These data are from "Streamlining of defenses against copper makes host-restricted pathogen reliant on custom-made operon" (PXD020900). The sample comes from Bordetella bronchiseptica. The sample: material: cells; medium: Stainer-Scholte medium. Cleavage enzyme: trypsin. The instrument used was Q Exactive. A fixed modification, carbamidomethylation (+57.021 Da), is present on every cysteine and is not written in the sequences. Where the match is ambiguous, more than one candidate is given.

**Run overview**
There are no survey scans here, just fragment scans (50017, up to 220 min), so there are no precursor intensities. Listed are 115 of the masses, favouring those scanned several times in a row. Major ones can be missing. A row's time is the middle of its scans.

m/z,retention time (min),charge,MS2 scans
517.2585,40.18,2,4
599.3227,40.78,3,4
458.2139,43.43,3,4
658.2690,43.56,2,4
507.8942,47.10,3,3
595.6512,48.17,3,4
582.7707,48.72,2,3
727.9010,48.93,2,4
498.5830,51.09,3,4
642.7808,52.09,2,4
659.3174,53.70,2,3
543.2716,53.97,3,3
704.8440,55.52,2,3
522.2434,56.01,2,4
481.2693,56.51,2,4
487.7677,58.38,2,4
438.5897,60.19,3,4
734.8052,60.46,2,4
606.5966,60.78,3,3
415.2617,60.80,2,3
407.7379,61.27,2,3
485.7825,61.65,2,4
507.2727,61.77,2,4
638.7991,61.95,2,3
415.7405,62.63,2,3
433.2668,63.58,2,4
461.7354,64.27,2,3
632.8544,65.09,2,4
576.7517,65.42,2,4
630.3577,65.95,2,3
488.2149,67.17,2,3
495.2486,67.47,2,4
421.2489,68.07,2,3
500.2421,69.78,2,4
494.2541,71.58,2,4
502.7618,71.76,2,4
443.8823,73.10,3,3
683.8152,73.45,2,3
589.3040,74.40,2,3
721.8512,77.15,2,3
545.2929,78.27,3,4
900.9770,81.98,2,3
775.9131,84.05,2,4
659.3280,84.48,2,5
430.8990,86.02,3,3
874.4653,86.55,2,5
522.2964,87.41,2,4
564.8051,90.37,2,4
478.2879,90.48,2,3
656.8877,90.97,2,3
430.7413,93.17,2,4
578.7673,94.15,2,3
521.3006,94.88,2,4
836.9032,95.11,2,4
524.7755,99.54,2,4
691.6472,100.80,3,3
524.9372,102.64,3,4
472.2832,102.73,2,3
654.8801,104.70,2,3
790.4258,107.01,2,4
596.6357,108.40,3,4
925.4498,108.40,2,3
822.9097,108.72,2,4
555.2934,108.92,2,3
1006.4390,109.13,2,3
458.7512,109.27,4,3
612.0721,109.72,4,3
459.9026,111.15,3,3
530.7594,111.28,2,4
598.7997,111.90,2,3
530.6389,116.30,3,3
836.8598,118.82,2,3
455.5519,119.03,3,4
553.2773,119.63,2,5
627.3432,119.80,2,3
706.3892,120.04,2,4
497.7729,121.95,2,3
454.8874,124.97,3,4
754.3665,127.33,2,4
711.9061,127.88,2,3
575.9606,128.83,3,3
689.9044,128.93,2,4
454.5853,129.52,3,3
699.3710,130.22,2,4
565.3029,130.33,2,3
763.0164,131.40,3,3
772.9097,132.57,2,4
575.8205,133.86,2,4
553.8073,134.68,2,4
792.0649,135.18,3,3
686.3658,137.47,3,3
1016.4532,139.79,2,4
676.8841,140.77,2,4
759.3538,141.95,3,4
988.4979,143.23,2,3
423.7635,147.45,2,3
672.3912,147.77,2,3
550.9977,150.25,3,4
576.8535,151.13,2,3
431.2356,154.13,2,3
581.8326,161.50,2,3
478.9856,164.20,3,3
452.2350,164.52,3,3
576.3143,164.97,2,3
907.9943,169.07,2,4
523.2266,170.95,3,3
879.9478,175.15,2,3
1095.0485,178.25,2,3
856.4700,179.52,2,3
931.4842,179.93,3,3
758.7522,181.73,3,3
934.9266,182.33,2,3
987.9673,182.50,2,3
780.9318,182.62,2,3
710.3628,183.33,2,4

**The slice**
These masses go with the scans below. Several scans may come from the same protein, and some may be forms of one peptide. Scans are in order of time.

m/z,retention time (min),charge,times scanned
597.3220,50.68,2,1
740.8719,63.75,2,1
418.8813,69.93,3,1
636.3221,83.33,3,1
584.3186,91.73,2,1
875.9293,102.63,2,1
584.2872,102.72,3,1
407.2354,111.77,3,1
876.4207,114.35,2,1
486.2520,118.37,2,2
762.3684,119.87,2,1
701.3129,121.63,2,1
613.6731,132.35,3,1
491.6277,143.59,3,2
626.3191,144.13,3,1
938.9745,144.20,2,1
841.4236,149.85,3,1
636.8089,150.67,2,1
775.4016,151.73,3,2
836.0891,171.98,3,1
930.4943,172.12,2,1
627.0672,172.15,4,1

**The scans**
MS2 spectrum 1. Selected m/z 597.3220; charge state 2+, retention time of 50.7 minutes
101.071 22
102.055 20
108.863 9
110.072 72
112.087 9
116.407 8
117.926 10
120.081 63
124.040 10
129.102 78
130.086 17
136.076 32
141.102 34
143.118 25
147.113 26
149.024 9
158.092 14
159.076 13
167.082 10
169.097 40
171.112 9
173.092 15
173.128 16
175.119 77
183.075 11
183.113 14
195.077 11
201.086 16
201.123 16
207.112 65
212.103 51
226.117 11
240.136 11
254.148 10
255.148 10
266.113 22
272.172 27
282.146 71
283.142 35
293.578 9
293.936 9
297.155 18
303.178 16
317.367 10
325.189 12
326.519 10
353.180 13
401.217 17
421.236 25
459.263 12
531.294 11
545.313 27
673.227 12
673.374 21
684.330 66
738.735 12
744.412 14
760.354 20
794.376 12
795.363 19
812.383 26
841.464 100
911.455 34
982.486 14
Peak labels: 101.071 (immonium Q), 112.087 (immonium R-NH3), 158.092 (y1-NH3), 175.119 (y1), 183.113 (a2), 240.136 (internal AAP), 254.148 (a3), 282.146 (b3), 297.155 (internal PAQ), 325.189 (a4), 353.180 (b4), 421.236 (y8++), 545.313 (y5), 673.374 (y6), 744.412 (y7), 760.354 (b9-NH3), 841.464 (y8)
Call: (-17.03)-QVAAPAQAGNKR - almost certain, 99%
Source protein: Poly-beta-hydroxybutyrate polymerase (phbC, A0ABR4RF52)

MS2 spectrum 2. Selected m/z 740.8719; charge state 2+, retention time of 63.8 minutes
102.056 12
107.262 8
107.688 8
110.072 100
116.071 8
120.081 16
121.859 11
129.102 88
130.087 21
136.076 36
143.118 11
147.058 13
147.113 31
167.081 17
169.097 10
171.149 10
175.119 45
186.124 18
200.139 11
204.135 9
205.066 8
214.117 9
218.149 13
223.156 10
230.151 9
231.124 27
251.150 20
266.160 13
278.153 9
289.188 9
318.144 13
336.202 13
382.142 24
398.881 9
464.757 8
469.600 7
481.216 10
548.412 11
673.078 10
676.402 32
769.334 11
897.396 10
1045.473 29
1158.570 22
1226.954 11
Peak labels: 102.056 (immonium E), 110.072 (immonium H), 136.076 (immonium Y), 169.097 (b2-NH3), 175.119 (y1), 186.124 (b2), 769.334 (y6), 1045.473 (y8), 1158.570 (y9)
Call: GKHLLYEYCAAR - more likely than not, 65%; anything else - less likely, 35%
Source protein: Conserved exported protein (BB4044, A0A0H3LYH6), if the peptide is right

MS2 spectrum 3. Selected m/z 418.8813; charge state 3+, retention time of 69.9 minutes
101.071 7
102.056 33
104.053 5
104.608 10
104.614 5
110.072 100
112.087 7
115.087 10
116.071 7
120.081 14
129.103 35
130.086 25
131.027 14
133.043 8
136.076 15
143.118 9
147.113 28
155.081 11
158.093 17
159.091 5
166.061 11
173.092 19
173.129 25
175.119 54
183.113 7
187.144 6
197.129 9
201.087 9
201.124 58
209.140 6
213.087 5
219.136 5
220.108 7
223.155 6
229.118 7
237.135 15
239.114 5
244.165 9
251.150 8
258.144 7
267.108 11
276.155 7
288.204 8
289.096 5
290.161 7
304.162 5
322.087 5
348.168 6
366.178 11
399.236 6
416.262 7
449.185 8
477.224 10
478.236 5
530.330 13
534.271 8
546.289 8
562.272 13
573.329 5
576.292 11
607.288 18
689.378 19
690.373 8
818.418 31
Peak labels: 101.071 (immonium Q), 102.056 (immonium E), 110.072 (immonium H), 112.087 (immonium R-NH3), 133.043 (immonium C(cam)), 158.093 (y1-NH3), 173.092 (a2), 175.119 (y1), 201.087 (b2), 288.204 (y2), 348.168 (internal EVH-H2O), 366.178 (internal EVH), 399.236 (y3-NH3), 416.262 (y3), 478.236 (y7++), 576.292 (y4), 689.378 (y5), 818.418 (y6)
Call: AEVHELCQLR - almost certain, 99%
Source protein: Nicotinate phosphoribosyltransferase (pncB, Q7WCZ8)

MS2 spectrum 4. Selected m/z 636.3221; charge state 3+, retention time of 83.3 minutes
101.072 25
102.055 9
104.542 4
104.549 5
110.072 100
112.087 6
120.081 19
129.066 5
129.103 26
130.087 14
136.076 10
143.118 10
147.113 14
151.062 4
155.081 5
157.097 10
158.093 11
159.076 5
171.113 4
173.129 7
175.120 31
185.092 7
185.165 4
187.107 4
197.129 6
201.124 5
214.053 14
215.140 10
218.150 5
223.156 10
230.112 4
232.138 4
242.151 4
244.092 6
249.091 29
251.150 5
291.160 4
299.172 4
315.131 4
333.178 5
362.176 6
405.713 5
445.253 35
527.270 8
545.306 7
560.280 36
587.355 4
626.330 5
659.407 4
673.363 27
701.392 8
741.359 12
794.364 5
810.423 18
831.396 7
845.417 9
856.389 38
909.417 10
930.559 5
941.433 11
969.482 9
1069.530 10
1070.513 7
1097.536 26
Peak labels: 101.072 (immonium Q), 110.072 (immonium H), 112.087 (immonium R-NH3), 129.066 (internal AG), 129.103 (internal GV-CO), 157.097 (internal GV), 158.093 (y1-NH3), 175.120 (y1), 223.156 (internal HI-CO), 242.151 (internal LQ), 244.092 (internal DGA), 251.150 (internal HI), 315.131 (internal DGAA), 362.176 (b8-H2O++), 405.713 (y8++), 445.253 (y5), 527.270 (b6), 560.280 (y6), 626.330 (b7), 673.363 (y7), 741.359 (b8), 810.423 (y8), 831.396 (b17++), 856.389 (b9), 969.482 (b10), 1097.536 (b11)
Call: RAGANGVDDLQHIDGAAAR - almost certain, 99%
Source protein: Conserved exported protein (BB4044, A0A0H3LYH6)

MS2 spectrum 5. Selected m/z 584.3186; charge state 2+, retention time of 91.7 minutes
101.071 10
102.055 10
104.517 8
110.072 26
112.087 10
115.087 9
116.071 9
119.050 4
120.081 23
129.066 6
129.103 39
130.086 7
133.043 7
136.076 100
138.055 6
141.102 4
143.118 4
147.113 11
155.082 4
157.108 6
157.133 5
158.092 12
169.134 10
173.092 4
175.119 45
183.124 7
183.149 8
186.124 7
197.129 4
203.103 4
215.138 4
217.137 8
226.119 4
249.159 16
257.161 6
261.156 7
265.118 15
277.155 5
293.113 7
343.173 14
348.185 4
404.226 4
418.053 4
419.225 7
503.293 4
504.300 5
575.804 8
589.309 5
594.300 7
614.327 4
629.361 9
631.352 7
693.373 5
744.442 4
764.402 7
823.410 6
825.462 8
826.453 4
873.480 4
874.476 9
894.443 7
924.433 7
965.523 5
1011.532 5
Peak labels: 112.087 (immonium R-NH3), 120.081 (immonium F), 136.076 (immonium Y), 157.108 (y1-H2O), 158.092 (y1-NH3), 175.119 (y1), 257.161 (y2-NH3), 343.173 (b3), 575.804 (precursor-NH3++), 589.309 (b5), 823.410 (b7), 825.462 (y7), 894.443 (b8), 1011.532 (y9)
Call: RADVFYAAVR - almost certain, 99%
Source protein: Conserved exported protein (BB4044, A0A0H3LYH6)

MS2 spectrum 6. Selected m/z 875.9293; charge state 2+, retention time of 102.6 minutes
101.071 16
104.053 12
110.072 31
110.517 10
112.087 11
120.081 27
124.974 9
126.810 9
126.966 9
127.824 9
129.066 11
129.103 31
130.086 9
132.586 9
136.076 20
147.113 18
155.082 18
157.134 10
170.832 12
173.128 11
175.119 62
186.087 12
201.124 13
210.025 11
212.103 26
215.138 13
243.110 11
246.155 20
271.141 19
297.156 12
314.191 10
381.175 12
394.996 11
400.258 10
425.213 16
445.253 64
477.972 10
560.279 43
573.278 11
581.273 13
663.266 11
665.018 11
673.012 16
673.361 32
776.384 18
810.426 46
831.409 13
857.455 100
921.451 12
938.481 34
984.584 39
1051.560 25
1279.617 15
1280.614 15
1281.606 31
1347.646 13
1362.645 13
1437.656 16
Against scan 4, this peptide measures about 156.10 Da lighter. Shared peaks include that scan's y1, y5, y6, y7 and y8.
Peak labels: 101.071 (a2), 110.072 (immonium H), 112.087 (immonium R-NH3), 129.066 (b2), 175.119 (y1), 243.110 (internal GAN), 246.155 (y2), 271.141 (internal NGV), 445.253 (y5), 560.279 (y6), 673.361 (y7), 776.384 (y15++), 810.426 (y8), 831.409 (y17-H2O++), 921.451 (y9-NH3), 938.481 (y9), 1051.560 (y10), 1281.606 (y12)
Call: AGANGVDDLQHIDGAAAR - almost certain, 99%
Source protein: Conserved exported protein (BB4044, A0A0H3LYH6)

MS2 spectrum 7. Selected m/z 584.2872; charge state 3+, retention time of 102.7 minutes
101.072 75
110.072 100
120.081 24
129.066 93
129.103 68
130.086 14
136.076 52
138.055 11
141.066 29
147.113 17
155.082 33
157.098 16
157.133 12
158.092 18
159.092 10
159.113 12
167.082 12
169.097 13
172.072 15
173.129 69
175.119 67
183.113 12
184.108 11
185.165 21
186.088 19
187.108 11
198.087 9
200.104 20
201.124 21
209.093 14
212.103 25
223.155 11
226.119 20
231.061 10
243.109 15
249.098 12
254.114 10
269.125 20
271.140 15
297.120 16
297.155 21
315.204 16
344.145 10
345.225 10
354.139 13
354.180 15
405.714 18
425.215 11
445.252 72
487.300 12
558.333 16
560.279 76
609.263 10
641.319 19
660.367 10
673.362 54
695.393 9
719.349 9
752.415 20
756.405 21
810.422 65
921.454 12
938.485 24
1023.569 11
The same neutral mass as scan 6, in a different charge state and at about the same time. Shared peaks include scan 6's b2, y1, y5, y6, y7, y8 and y9.
Peak labels: 101.072 (a2), 110.072 (immonium H), 129.066 (b2), 129.103 (internal GV-CO), 157.098 (internal GV), 158.092 (y1-NH3), 172.072 (internal NG), 175.119 (y1), 186.088 (internal AN), 200.104 (b3), 231.061 (internal DD), 243.109 (internal GAN), 271.140 (internal NGV), 297.120 (b4-NH3), 344.145 (internal DDL), 354.139 (b5-NH3), 405.714 (y8++), 445.252 (y5), 560.279 (y6), 641.319 (y12++), 673.362 (y7), 719.349 (y14++), 810.422 (y8), 921.454 (y9-NH3), 938.485 (y9)
Call: AGANGVDDLQHIDGAAAR - almost certain, 99%
Source protein: Conserved exported protein (BB4044, A0A0H3LYH6)

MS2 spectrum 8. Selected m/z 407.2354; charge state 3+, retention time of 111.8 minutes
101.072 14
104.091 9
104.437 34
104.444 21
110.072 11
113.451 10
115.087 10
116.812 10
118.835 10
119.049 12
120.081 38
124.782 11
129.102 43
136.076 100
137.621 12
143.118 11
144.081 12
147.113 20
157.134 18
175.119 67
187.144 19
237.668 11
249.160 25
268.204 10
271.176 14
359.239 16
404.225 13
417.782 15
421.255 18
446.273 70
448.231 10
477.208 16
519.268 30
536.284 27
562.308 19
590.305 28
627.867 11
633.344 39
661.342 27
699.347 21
Peak labels: 120.081 (immonium F), 175.119 (y1), 271.176 (y2-NH3), 359.239 (y3), 446.273 (y4), 448.231 (b4), 519.268 (b5), 562.308 (a6), 590.305 (b6), 633.344 (a7), 661.342 (b7)
Call: RGFSAAAISALR - almost certain, 99%
Source protein: Acyl-[acyl-carrier-protein]--UDP-N-acetylglucosamine O-acyltransferase (lpxA, A0ABR4RHC6)

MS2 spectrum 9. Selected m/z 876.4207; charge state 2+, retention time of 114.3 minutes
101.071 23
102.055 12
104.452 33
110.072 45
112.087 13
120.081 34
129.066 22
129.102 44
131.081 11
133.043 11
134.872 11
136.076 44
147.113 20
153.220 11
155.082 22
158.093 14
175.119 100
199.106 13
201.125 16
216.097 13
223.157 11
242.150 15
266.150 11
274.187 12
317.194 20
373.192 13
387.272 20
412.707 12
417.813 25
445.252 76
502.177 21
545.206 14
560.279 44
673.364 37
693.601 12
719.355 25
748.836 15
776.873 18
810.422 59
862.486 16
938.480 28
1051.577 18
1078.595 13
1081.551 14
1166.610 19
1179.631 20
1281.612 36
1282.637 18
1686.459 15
Relative to scan 6, this peptide measures about 0.98 Da heavier. Shared peaks include scan 6's y1, y5, y6, y7, y8, y9, y10 and y12. Shifted by that mass, divided by the ion's charge: that scan's y15++ to 776.873.
Peak labels: 101.071 (a2), 110.072 (immonium H), 112.087 (immonium R-NH3), 129.066 (b2), 158.093 (y1-NH3), 175.119 (y1), 242.150 (internal LQ), 317.194 (y3), 445.252 (y5), 560.279 (y6), 673.364 (y7), 719.355 (y14++), 776.873 (y15++), 810.422 (y8), 938.480 (y9), 1051.577 (y10), 1281.612 (y12)
Call: AGAN(+0.98)GVDDLQHIDGAAAR - highly likely, 90%
Source protein: Conserved exported protein (BB4044, A0A0H3LYH6)

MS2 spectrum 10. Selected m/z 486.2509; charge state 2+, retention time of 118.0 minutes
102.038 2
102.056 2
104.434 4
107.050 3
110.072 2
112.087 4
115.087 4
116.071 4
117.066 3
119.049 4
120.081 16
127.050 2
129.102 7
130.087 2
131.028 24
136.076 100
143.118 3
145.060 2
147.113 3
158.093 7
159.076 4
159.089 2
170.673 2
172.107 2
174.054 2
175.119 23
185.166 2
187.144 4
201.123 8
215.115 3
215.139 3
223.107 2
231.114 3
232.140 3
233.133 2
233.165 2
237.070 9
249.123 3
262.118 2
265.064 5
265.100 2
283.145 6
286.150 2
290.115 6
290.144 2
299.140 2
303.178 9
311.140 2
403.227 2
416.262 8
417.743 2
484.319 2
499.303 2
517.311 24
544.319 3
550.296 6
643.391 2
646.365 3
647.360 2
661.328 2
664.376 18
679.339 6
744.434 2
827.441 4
Peak labels: 112.087 (immonium R-NH3), 117.066 (a2), 120.081 (immonium F), 127.050 (b2-H2O), 136.076 (immonium Y), 145.060 (b2), 158.093 (y1-NH3), 175.119 (y1), 187.144 (internal TL-CO), 215.115 (y2-NH3), 215.139 (internal TL), 231.114 (internal FT-H2O), 232.140 (y2), 249.123 (internal FT), 283.145 (internal YF-CO), 286.150 (y3-NH3), 290.115 (b3-H2O), 303.178 (y3), 311.140 (internal YF), 416.262 (y4), 499.303 (y5-H2O), 517.311 (y5), 646.365 (y6-H2O), 647.360 (y6-NH3), 664.376 (y6), 827.441 (y7)
Call: GSYFTLAGR - almost certain, 99%
Source protein: Conserved exported protein (BB4044, A0A0H3LYH6)

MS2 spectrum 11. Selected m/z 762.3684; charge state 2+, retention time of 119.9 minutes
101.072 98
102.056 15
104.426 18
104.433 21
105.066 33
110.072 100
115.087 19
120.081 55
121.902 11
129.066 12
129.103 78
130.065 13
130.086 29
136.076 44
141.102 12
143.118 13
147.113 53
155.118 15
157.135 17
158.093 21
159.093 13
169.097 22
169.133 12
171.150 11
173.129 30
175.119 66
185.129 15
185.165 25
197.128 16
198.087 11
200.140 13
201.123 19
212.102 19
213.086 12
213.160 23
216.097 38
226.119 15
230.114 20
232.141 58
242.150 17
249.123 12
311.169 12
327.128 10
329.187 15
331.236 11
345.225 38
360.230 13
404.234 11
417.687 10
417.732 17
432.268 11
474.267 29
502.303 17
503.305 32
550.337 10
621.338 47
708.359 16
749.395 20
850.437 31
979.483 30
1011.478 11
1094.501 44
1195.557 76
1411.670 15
Peak labels: 101.072 (immonium Q), 102.056 (immonium E), 120.081 (immonium F), 158.093 (y1-NH3), 173.129 (a2), 175.119 (y1), 201.123 (b2), 232.141 (y2), 311.169 (b3-H2O), 345.225 (y3), 474.267 (y4), 621.338 (y5), 749.395 (y6), 850.437 (y7), 979.483 (y8), 1094.501 (y9), 1195.557 (y10)
Call: ISQTDETQFEIGR - almost certain, 99%
Source protein: Poly-beta-hydroxybutyrate polymerase (phbC, A0ABR4RF52)

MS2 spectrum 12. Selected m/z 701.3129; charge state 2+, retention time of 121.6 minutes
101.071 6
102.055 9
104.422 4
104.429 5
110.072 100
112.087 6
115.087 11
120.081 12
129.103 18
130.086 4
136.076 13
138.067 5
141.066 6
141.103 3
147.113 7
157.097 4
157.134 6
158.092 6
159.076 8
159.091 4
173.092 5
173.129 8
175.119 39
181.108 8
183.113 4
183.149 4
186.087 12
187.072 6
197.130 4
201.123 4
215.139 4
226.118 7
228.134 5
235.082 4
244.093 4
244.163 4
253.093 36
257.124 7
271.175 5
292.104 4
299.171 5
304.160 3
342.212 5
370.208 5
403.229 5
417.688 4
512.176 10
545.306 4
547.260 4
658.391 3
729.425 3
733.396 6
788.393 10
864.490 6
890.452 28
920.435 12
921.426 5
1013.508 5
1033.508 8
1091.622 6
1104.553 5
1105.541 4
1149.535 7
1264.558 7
Peak labels: 102.055 (immonium E), 110.072 (immonium H), 112.087 (immonium R-NH3), 120.081 (immonium F), 158.092 (y1-NH3), 159.076 (internal GE-CO), 159.091 (immonium W), 175.119 (y1), 187.072 (internal GE), 235.082 (b2-H2O), 253.093 (b2), 304.160 (y2), 512.176 (b5), 547.260 (y4), 890.452 (y7), 1149.535 (y10), 1264.558 (y11)
Call: HDSGDPFVWGER - almost certain, 99%
Source protein: Nicotinate phosphoribosyltransferase (pncB, Q7WCZ8)
Likely co-fragmented peptide: ALTRPPVELNPQSEAASPAR/3 at m/z 702.04, with 788.393 (y8), 864.490 (b8), 1013.508 (y10), 1091.622 (b10)

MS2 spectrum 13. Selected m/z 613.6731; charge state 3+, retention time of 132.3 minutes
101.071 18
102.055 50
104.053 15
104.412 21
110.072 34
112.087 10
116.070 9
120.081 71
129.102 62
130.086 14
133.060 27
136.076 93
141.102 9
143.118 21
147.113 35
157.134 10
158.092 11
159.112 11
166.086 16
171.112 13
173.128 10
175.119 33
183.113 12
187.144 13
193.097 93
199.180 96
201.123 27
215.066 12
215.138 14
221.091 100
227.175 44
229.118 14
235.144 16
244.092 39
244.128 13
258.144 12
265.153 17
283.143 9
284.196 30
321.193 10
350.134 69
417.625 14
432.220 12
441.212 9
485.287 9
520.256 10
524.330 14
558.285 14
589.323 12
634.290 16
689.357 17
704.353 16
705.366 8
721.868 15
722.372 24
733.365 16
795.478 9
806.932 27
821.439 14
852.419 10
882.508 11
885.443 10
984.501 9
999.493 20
Peak labels: 101.071 (immonium Q), 102.055 (immonium E), 112.087 (immonium R-NH3), 158.092 (y1-NH3), 175.119 (y1), 199.180 (a2), 227.175 (b2), 284.196 (b3), 321.193 (y6++), 485.287 (y5), 721.868 (y14++), 722.372 (y14++ isotope), 806.932 (y16++)
Call: LLGLSTEAVQADRPAAAR - highly likely, 85%; anything else - less likely, 15%
Source protein: ADP-dependent (S)-NAD(P)H-hydrate dehydratase (nnrD, A0ABR4RN01)

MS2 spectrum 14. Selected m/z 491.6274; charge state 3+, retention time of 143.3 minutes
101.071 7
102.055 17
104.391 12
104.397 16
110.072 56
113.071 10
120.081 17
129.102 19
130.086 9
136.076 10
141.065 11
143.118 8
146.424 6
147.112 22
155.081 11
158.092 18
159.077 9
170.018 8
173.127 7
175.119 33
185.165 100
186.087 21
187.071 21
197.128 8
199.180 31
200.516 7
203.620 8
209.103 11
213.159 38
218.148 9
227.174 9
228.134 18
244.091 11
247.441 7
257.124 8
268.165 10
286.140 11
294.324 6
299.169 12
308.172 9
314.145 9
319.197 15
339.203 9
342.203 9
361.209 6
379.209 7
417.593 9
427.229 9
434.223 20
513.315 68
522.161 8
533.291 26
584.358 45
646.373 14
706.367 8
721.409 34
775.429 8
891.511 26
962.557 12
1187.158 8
Peak labels: 110.072 (immonium H), 155.081 (internal PG), 158.092 (y1-NH3), 175.119 (y1), 185.165 (a2), 186.087 (internal NA), 209.103 (internal HA), 213.159 (b2), 228.134 (internal IN), 257.124 (internal NAA), 268.165 (internal PGL), 299.169 (internal INA), 308.172 (internal GLH), 314.145 (internal NAAG), 339.203 (internal APGL), 361.209 (y7++), 379.209 (internal AGLH), 513.315 (y5), 584.358 (y6), 721.409 (y7), 891.511 (y9), 962.557 (y10)
Call: VLINAAGLHAPGLAR - almost certain, 99%
Source protein: Conserved exported protein (BB4044, A0A0H3LYH6)
Likely co-fragmented peptide: LIDQSAAEIVDTAK/3 at m/z 491.93, with 147.112 (y1), 218.148 (y2), 227.174 (b2), 319.197 (y3), 342.203 (b3), 434.223 (y4), 533.291 (y5), 646.373 (y6)

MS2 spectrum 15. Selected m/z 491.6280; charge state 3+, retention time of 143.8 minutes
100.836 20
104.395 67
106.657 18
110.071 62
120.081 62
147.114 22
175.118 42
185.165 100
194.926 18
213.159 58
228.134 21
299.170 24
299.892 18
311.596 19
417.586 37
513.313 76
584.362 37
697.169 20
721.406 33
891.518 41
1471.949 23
Same precursor as scan 14. Shared peaks include that scan's b2, y1, y5, y7 and y9.
Peak labels: 110.071 (immonium H), 175.118 (y1), 185.165 (a2), 213.159 (b2), 228.134 (internal IN), 299.170 (internal INA), 513.313 (y5), 721.406 (y7), 891.518 (y9)
Call: VLINAAGLHAPGLAR - highly likely, 90%
Source protein: Conserved exported protein (BB4044, A0A0H3LYH6)

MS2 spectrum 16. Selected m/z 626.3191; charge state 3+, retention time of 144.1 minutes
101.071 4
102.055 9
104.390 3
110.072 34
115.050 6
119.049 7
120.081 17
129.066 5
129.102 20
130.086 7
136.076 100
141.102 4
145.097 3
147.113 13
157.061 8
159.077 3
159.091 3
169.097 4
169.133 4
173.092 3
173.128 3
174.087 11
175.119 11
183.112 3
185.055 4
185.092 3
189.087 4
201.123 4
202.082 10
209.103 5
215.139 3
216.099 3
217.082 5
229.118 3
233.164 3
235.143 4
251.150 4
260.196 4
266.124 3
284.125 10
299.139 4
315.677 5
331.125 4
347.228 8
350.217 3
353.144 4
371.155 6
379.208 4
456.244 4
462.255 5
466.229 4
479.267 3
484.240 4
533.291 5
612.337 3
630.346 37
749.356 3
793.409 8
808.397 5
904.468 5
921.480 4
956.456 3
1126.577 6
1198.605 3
Peak labels: 101.071 (internal AG-CO), 102.055 (immonium E), 110.072 (immonium H), 129.066 (internal AG), 129.102 (y1-H2O), 130.086 (y1-NH3), 136.076 (immonium Y), 141.102 (internal PA-CO), 147.113 (y1), 169.097 (internal PA), 173.128 (internal SL-CO), 174.087 (a2), 183.112 (internal SL-H2O), 185.055 (b2-NH3), 189.087 (internal SE-CO), 201.123 (internal SL), 202.082 (b2), 209.103 (internal HA), 217.082 (internal SE), 229.118 (internal EV), 251.150 (internal IH), 260.196 (y2), 266.124 (internal HAG), 284.125 (internal PAD), 315.677 (y6++), 331.125 (b3), 347.228 (y3), 350.217 (internal VIH), 371.155 (internal PADS), 379.208 (internal IHAG), 462.255 (y4), 484.240 (internal PADSL), 533.291 (y5), 612.337 (y6-H2O), 630.346 (y6), 793.409 (y7), 808.397 (b8), 921.480 (b9), 1126.577 (y10)
Call: NSEVIHAGIYYPADSLK - almost certain, 99%
Source protein: Conserved exported protein (BB4044, A0A0H3LYH6)

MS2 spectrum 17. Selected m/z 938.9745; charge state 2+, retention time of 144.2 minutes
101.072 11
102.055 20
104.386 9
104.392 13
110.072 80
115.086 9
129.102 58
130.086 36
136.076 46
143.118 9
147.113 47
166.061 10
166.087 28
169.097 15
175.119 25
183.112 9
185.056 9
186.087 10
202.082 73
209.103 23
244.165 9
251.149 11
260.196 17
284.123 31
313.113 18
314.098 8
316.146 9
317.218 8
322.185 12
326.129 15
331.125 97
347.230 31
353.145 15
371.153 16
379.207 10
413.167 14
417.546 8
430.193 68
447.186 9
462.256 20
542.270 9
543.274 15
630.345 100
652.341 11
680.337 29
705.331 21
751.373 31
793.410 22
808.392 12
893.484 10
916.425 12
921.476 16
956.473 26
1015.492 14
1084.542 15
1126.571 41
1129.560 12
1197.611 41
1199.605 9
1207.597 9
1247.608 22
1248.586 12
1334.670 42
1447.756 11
Same neutral mass as scan 16, in a different charge state and at about the same time. The peaks in common include that scan's b9, y1, y2, y3, y4, y6, y7 and y10.
Peak labels: 102.055 (immonium E), 110.072 (immonium H), 129.102 (y1-H2O), 130.086 (y1-NH3), 136.076 (immonium Y), 147.113 (y1), 169.097 (internal PA), 185.056 (b2-NH3), 202.082 (b2), 209.103 (internal HA), 251.149 (internal IH), 260.196 (y2), 284.123 (internal PAD), 313.113 (b3-H2O), 314.098 (b3-NH3), 322.185 (internal IHA), 331.125 (b3), 347.230 (y3), 371.153 (internal PADS), 379.207 (internal IHAG), 413.167 (b4-NH3), 430.193 (b4), 447.186 (internal YPAD), 462.256 (y4), 543.274 (b5), 630.345 (y6), 652.341 (a6), 680.337 (b6), 751.373 (b7), 793.410 (y7), 808.392 (b8), 893.484 (a9), 921.476 (b9), 956.473 (y8), 1084.542 (b10), 1126.571 (y10), 1197.611 (y11), 1247.608 (b11), 1334.670 (y12), 1447.756 (y13)
Call: NSEVIHAGIYYPADSLK - almost certain, 99%
Source protein: Conserved exported protein (BB4044, A0A0H3LYH6)

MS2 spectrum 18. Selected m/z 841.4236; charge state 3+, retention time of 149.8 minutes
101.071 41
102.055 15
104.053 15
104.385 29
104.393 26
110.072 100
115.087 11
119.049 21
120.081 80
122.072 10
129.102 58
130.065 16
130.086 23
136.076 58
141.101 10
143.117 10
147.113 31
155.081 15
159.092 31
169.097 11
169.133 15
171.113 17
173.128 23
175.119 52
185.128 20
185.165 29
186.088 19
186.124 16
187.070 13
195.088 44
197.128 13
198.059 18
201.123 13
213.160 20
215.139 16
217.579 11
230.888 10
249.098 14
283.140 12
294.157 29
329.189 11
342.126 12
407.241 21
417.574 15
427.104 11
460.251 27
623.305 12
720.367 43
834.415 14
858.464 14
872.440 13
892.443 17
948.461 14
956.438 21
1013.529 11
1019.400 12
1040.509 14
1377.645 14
Peak labels: 101.071 (immonium Q), 102.055 (immonium E), 104.053 (immonium M), 110.072 (immonium H), 136.076 (immonium Y), 175.119 (y1), 195.088 (b2), 294.157 (b3), 342.126 (internal M(+15.99)GH), 407.241 (b4), 623.305 (b12++), 872.440 (y8)
Call: HGVLPLGTM(+15.99)GHEYLQACQALGPR isolated at M+1 - more likely than not, 75%; anything else - less likely, 25%
Source protein: Nicotinate phosphoribosyltransferase (pncB, Q7WCZ8), if the peptide is right

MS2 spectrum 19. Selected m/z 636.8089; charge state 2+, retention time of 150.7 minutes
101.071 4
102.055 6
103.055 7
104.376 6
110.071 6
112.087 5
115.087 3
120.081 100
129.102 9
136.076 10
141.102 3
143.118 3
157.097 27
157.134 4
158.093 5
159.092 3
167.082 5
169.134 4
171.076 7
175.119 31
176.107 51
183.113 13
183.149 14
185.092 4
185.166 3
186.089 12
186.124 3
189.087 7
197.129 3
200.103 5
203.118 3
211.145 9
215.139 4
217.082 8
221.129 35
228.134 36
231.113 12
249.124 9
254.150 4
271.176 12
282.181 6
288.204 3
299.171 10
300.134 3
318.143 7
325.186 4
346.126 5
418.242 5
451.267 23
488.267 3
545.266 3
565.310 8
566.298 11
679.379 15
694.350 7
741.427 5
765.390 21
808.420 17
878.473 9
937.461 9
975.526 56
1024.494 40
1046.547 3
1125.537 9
Peak labels: 102.055 (immonium E), 112.087 (immonium R-NH3), 120.081 (immonium F), 136.076 (immonium Y), 158.093 (y1-NH3), 171.076 (internal TS-H2O), 175.119 (y1), 189.087 (internal TS), 217.082 (internal SE), 221.129 (a2), 231.113 (b2-H2O), 249.124 (b2), 271.176 (y2-NH3), 288.204 (y2), 318.143 (b3-H2O), 346.126 (internal SEE), 451.267 (y3), 566.298 (y4), 679.379 (y5), 808.420 (y6), 937.461 (y7), 1024.494 (y8), 1125.537 (y9)
Call: FTSEELDYLR - almost certain, 99%
Source protein: Nicotinate phosphoribosyltransferase (pncB, Q7WCZ8)
Likely co-fragmented peptide: VGAAPLAEFGSVR/2 at m/z 637.35, with 157.097 (b2), 228.134 (b3), 299.171 (b4), 418.242 (y4), 565.310 (y5), 694.350 (y6), 765.390 (y7), 878.473 (y8), 975.526 (y9)

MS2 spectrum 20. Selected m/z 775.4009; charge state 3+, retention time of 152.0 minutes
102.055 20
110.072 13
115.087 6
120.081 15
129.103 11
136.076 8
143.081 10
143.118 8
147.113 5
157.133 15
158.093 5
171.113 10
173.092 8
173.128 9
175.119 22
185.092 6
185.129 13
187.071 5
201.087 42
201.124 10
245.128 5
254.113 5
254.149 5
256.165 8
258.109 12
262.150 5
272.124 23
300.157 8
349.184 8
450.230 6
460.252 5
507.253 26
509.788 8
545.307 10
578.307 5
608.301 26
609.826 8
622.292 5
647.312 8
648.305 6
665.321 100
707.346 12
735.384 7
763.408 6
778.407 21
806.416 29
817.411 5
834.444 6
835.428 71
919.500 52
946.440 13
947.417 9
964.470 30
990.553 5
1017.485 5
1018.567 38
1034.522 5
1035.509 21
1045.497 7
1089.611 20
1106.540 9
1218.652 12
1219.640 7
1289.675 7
Peak labels: 102.055 (immonium E), 110.072 (immonium H), 115.087 (internal AA-CO), 143.081 (internal AA), 143.118 (internal VA-CO), 157.133 (a2), 158.093 (y1-NH3), 171.113 (internal VA), 173.092 (internal AE-CO), 175.119 (y1), 185.129 (b2), 187.071 (internal EG), 201.087 (internal AE), 245.128 (y2-NH3), 254.113 (internal AEA-H2O), 256.165 (b3), 258.109 (internal AEG), 262.150 (y2), 272.124 (internal AEA), 300.157 (internal VAE), 349.184 (y3), 450.230 (y4), 460.252 (b10++), 507.253 (y5), 509.788 (b11++), 545.307 (b12++), 578.307 (b7), 608.301 (y6), 609.826 (b13++), 647.312 (y7-H2O), 665.321 (y7), 707.346 (b8), 778.407 (y8), 806.416 (b9), 817.411 (y9-H2O), 835.428 (y9), 919.500 (b10), 964.470 (y10), 1018.567 (b11), 1035.509 (y11), 1089.611 (b12), 1106.540 (y12), 1218.652 (b13), 1289.675 (b14)
Call: ALAAGGHEVLVAEAAEGIGTGTSSR - almost certain, 99%
Source protein: Conserved exported protein (BB4044, A0A0H3LYH6)

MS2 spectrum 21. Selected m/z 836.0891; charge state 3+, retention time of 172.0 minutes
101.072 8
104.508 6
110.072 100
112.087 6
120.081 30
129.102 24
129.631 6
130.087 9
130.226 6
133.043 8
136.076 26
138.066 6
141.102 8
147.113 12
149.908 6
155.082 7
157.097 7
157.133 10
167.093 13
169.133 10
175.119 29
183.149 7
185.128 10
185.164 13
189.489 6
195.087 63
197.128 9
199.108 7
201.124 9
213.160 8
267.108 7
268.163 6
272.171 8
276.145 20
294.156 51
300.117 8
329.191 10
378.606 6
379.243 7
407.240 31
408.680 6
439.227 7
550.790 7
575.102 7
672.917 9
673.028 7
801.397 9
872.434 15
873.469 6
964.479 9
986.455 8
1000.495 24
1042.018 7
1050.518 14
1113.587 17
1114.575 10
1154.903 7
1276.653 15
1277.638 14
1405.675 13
Peak labels: 101.072 (immonium Q), 110.072 (immonium H), 112.087 (immonium R-NH3), 129.102 (internal GV-CO), 133.043 (immonium C(cam)), 136.076 (immonium Y), 155.082 (internal GP), 157.097 (internal GV), 157.133 (internal AL-CO), 167.093 (a2), 175.119 (y1), 185.128 (internal AL), 185.164 (internal VL-CO), 195.087 (b2), 213.160 (internal VL), 267.108 (internal HE), 268.163 (internal PLG), 272.171 (y2), 276.145 (b3-H2O), 294.156 (b3), 329.191 (y3), 379.243 (a4), 407.240 (b4), 550.790 (b11++), 801.397 (y7), 872.434 (y8), 1000.495 (y9), 1113.587 (y10), 1276.653 (y11), 1405.675 (y12)
Call: HGVLPLGTMGHEYLQACQALGPR isolated at M+1 - almost certain, 99%
Source protein: Nicotinate phosphoribosyltransferase (pncB, Q7WCZ8)

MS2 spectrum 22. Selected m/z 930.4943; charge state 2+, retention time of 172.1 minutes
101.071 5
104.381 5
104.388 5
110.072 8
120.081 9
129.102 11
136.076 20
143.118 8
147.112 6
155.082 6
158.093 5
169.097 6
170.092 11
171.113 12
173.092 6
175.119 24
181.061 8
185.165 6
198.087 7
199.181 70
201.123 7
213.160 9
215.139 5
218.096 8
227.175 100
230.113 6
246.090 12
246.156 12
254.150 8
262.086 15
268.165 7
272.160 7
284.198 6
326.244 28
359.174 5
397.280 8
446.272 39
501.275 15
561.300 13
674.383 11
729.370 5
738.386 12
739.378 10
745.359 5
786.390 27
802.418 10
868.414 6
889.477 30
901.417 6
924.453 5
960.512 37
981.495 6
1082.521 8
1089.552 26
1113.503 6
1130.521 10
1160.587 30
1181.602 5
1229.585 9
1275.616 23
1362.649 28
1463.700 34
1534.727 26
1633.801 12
Peak labels: 101.071 (immonium Q), 143.118 (internal VA-CO), 155.082 (internal AT-H2O), 158.093 (y1-NH3), 171.113 (internal VA), 173.092 (internal AT), 175.119 (y1), 185.165 (internal IV-CO), 199.181 (a2), 201.123 (internal SI), 213.160 (internal IV), 227.175 (b2), 246.156 (y2), 254.150 (internal VAT-H2O), 272.160 (internal VAT), 284.198 (internal IVA), 326.244 (b3), 397.280 (b4), 446.272 (y4), 561.300 (y5), 674.383 (y6), 889.477 (y8), 960.512 (y9), 1089.552 (y10), 1160.587 (y11), 1275.616 (y12), 1362.649 (y13), 1463.700 (y14), 1534.727 (y15), 1633.801 (y16)
Call: LIVATSDAEASQLDSIAR - highly likely, 90%
Source protein: Conserved exported protein (BB4044, A0A0H3LYH6)

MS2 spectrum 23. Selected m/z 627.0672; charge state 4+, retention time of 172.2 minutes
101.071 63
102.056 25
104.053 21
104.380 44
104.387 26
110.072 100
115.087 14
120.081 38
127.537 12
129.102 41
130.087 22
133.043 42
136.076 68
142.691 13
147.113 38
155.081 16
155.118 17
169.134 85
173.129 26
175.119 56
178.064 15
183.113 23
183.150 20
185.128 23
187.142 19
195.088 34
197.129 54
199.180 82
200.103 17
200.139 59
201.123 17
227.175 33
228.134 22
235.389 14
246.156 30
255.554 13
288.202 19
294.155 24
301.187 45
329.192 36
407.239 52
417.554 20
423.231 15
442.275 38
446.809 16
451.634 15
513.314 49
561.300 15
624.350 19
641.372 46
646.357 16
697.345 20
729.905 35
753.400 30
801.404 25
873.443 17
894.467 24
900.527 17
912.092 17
Peak labels: 101.071 (immonium Q), 102.056 (immonium E), 104.053 (immonium M), 110.072 (immonium H), 133.043 (immonium C(cam)), 136.076 (immonium Y), 175.119 (y1), 195.088 (b2), 294.155 (b3), 329.192 (y3), 407.239 (b4), 442.275 (y4), 513.314 (y5), 624.350 (y6-NH3), 641.372 (y6), 801.404 (y7)
Call: HGVLPLGTMGHEYLQACQALGPR - highly likely, 90%
Source protein: Nicotinate phosphoribosyltransferase (pncB, Q7WCZ8)

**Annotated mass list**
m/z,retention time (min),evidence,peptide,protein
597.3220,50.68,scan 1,(-17.03)-QVAAPAQAGNKR,phbC
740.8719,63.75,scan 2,GKHLLYEYCAAR (uncertain),"Conserved exported protein (A0A0H3LYH6), if the peptide is right"
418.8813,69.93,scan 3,AEVHELCQLR,pncB
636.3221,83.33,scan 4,RAGANGVDDLQHIDGAAAR,Conserved exported protein (A0A0H3LYH6)
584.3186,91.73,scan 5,RADVFYAAVR,Conserved exported protein (A0A0H3LYH6)
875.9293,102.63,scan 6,AGANGVDDLQHIDGAAAR,Conserved exported protein (A0A0H3LYH6)
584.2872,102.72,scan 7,AGANGVDDLQHIDGAAAR,Conserved exported protein (A0A0H3LYH6)
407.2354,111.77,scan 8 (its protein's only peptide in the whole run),RGFSAAAISALR,lpxA (rests on one peptide)
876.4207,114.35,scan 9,AGAN(+0.98)GVDDLQHIDGAAAR,Conserved exported protein (A0A0H3LYH6)
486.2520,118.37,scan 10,GSYFTLAGR,Conserved exported protein (A0A0H3LYH6)
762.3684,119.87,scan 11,ISQTDETQFEIGR,phbC
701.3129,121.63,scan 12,HDSGDPFVWGER,pncB
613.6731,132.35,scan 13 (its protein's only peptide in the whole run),LLGLSTEAVQADRPAAAR,nnrD (rests on one peptide)
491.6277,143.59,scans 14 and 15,VLINAAGLHAPGLAR,Conserved exported protein (A0A0H3LYH6)
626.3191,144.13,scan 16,NSEVIHAGIYYPADSLK,Conserved exported protein (A0A0H3LYH6)
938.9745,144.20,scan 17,NSEVIHAGIYYPADSLK,Conserved exported protein (A0A0H3LYH6)
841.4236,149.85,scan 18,HGVLPLGTM(+15.99)GHEYLQACQALGPR isolated at M+1 (uncertain),"pncB, if the peptide is right"
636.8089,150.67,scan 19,FTSEELDYLR,pncB
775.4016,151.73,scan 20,ALAAGGHEVLVAEAAEGIGTGTSSR,Conserved exported protein (A0A0H3LYH6)
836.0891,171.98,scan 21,HGVLPLGTMGHEYLQACQALGPR isolated at M+1,pncB
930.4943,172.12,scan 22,LIVATSDAEASQLDSIAR,Conserved exported protein (A0A0H3LYH6)
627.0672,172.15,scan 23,HGVLPLGTMGHEYLQACQALGPR,pncB

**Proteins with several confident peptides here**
- Scans 1 and 11: 2 peptides of Poly-beta-hydroxybutyrate polymerase (phbC, A0ABR4RF52). These scans cover residues 144-156 and 517-528 of its 545 residues.
- Scans 3, 12, 19, 21 and 23: 4 peptides of Nicotinate phosphoribosyltransferase (pncB, Q7WCZ8). These scans cover residues 65-84, 220-242 and 292-303 of its 405 residues. Scan 18 may belong here too.
- Scans 4, 5, 6, 7, 9, 10, 14, 15, 16, 17, 20 and 22: 8 peptides of Conserved exported protein (BB4044, A0A0H3LYH6). These scans cover residues 22-63, 91-127, 200-214, 232-240 and 288-297 of its 369 residues. Scan 2 may belong here too.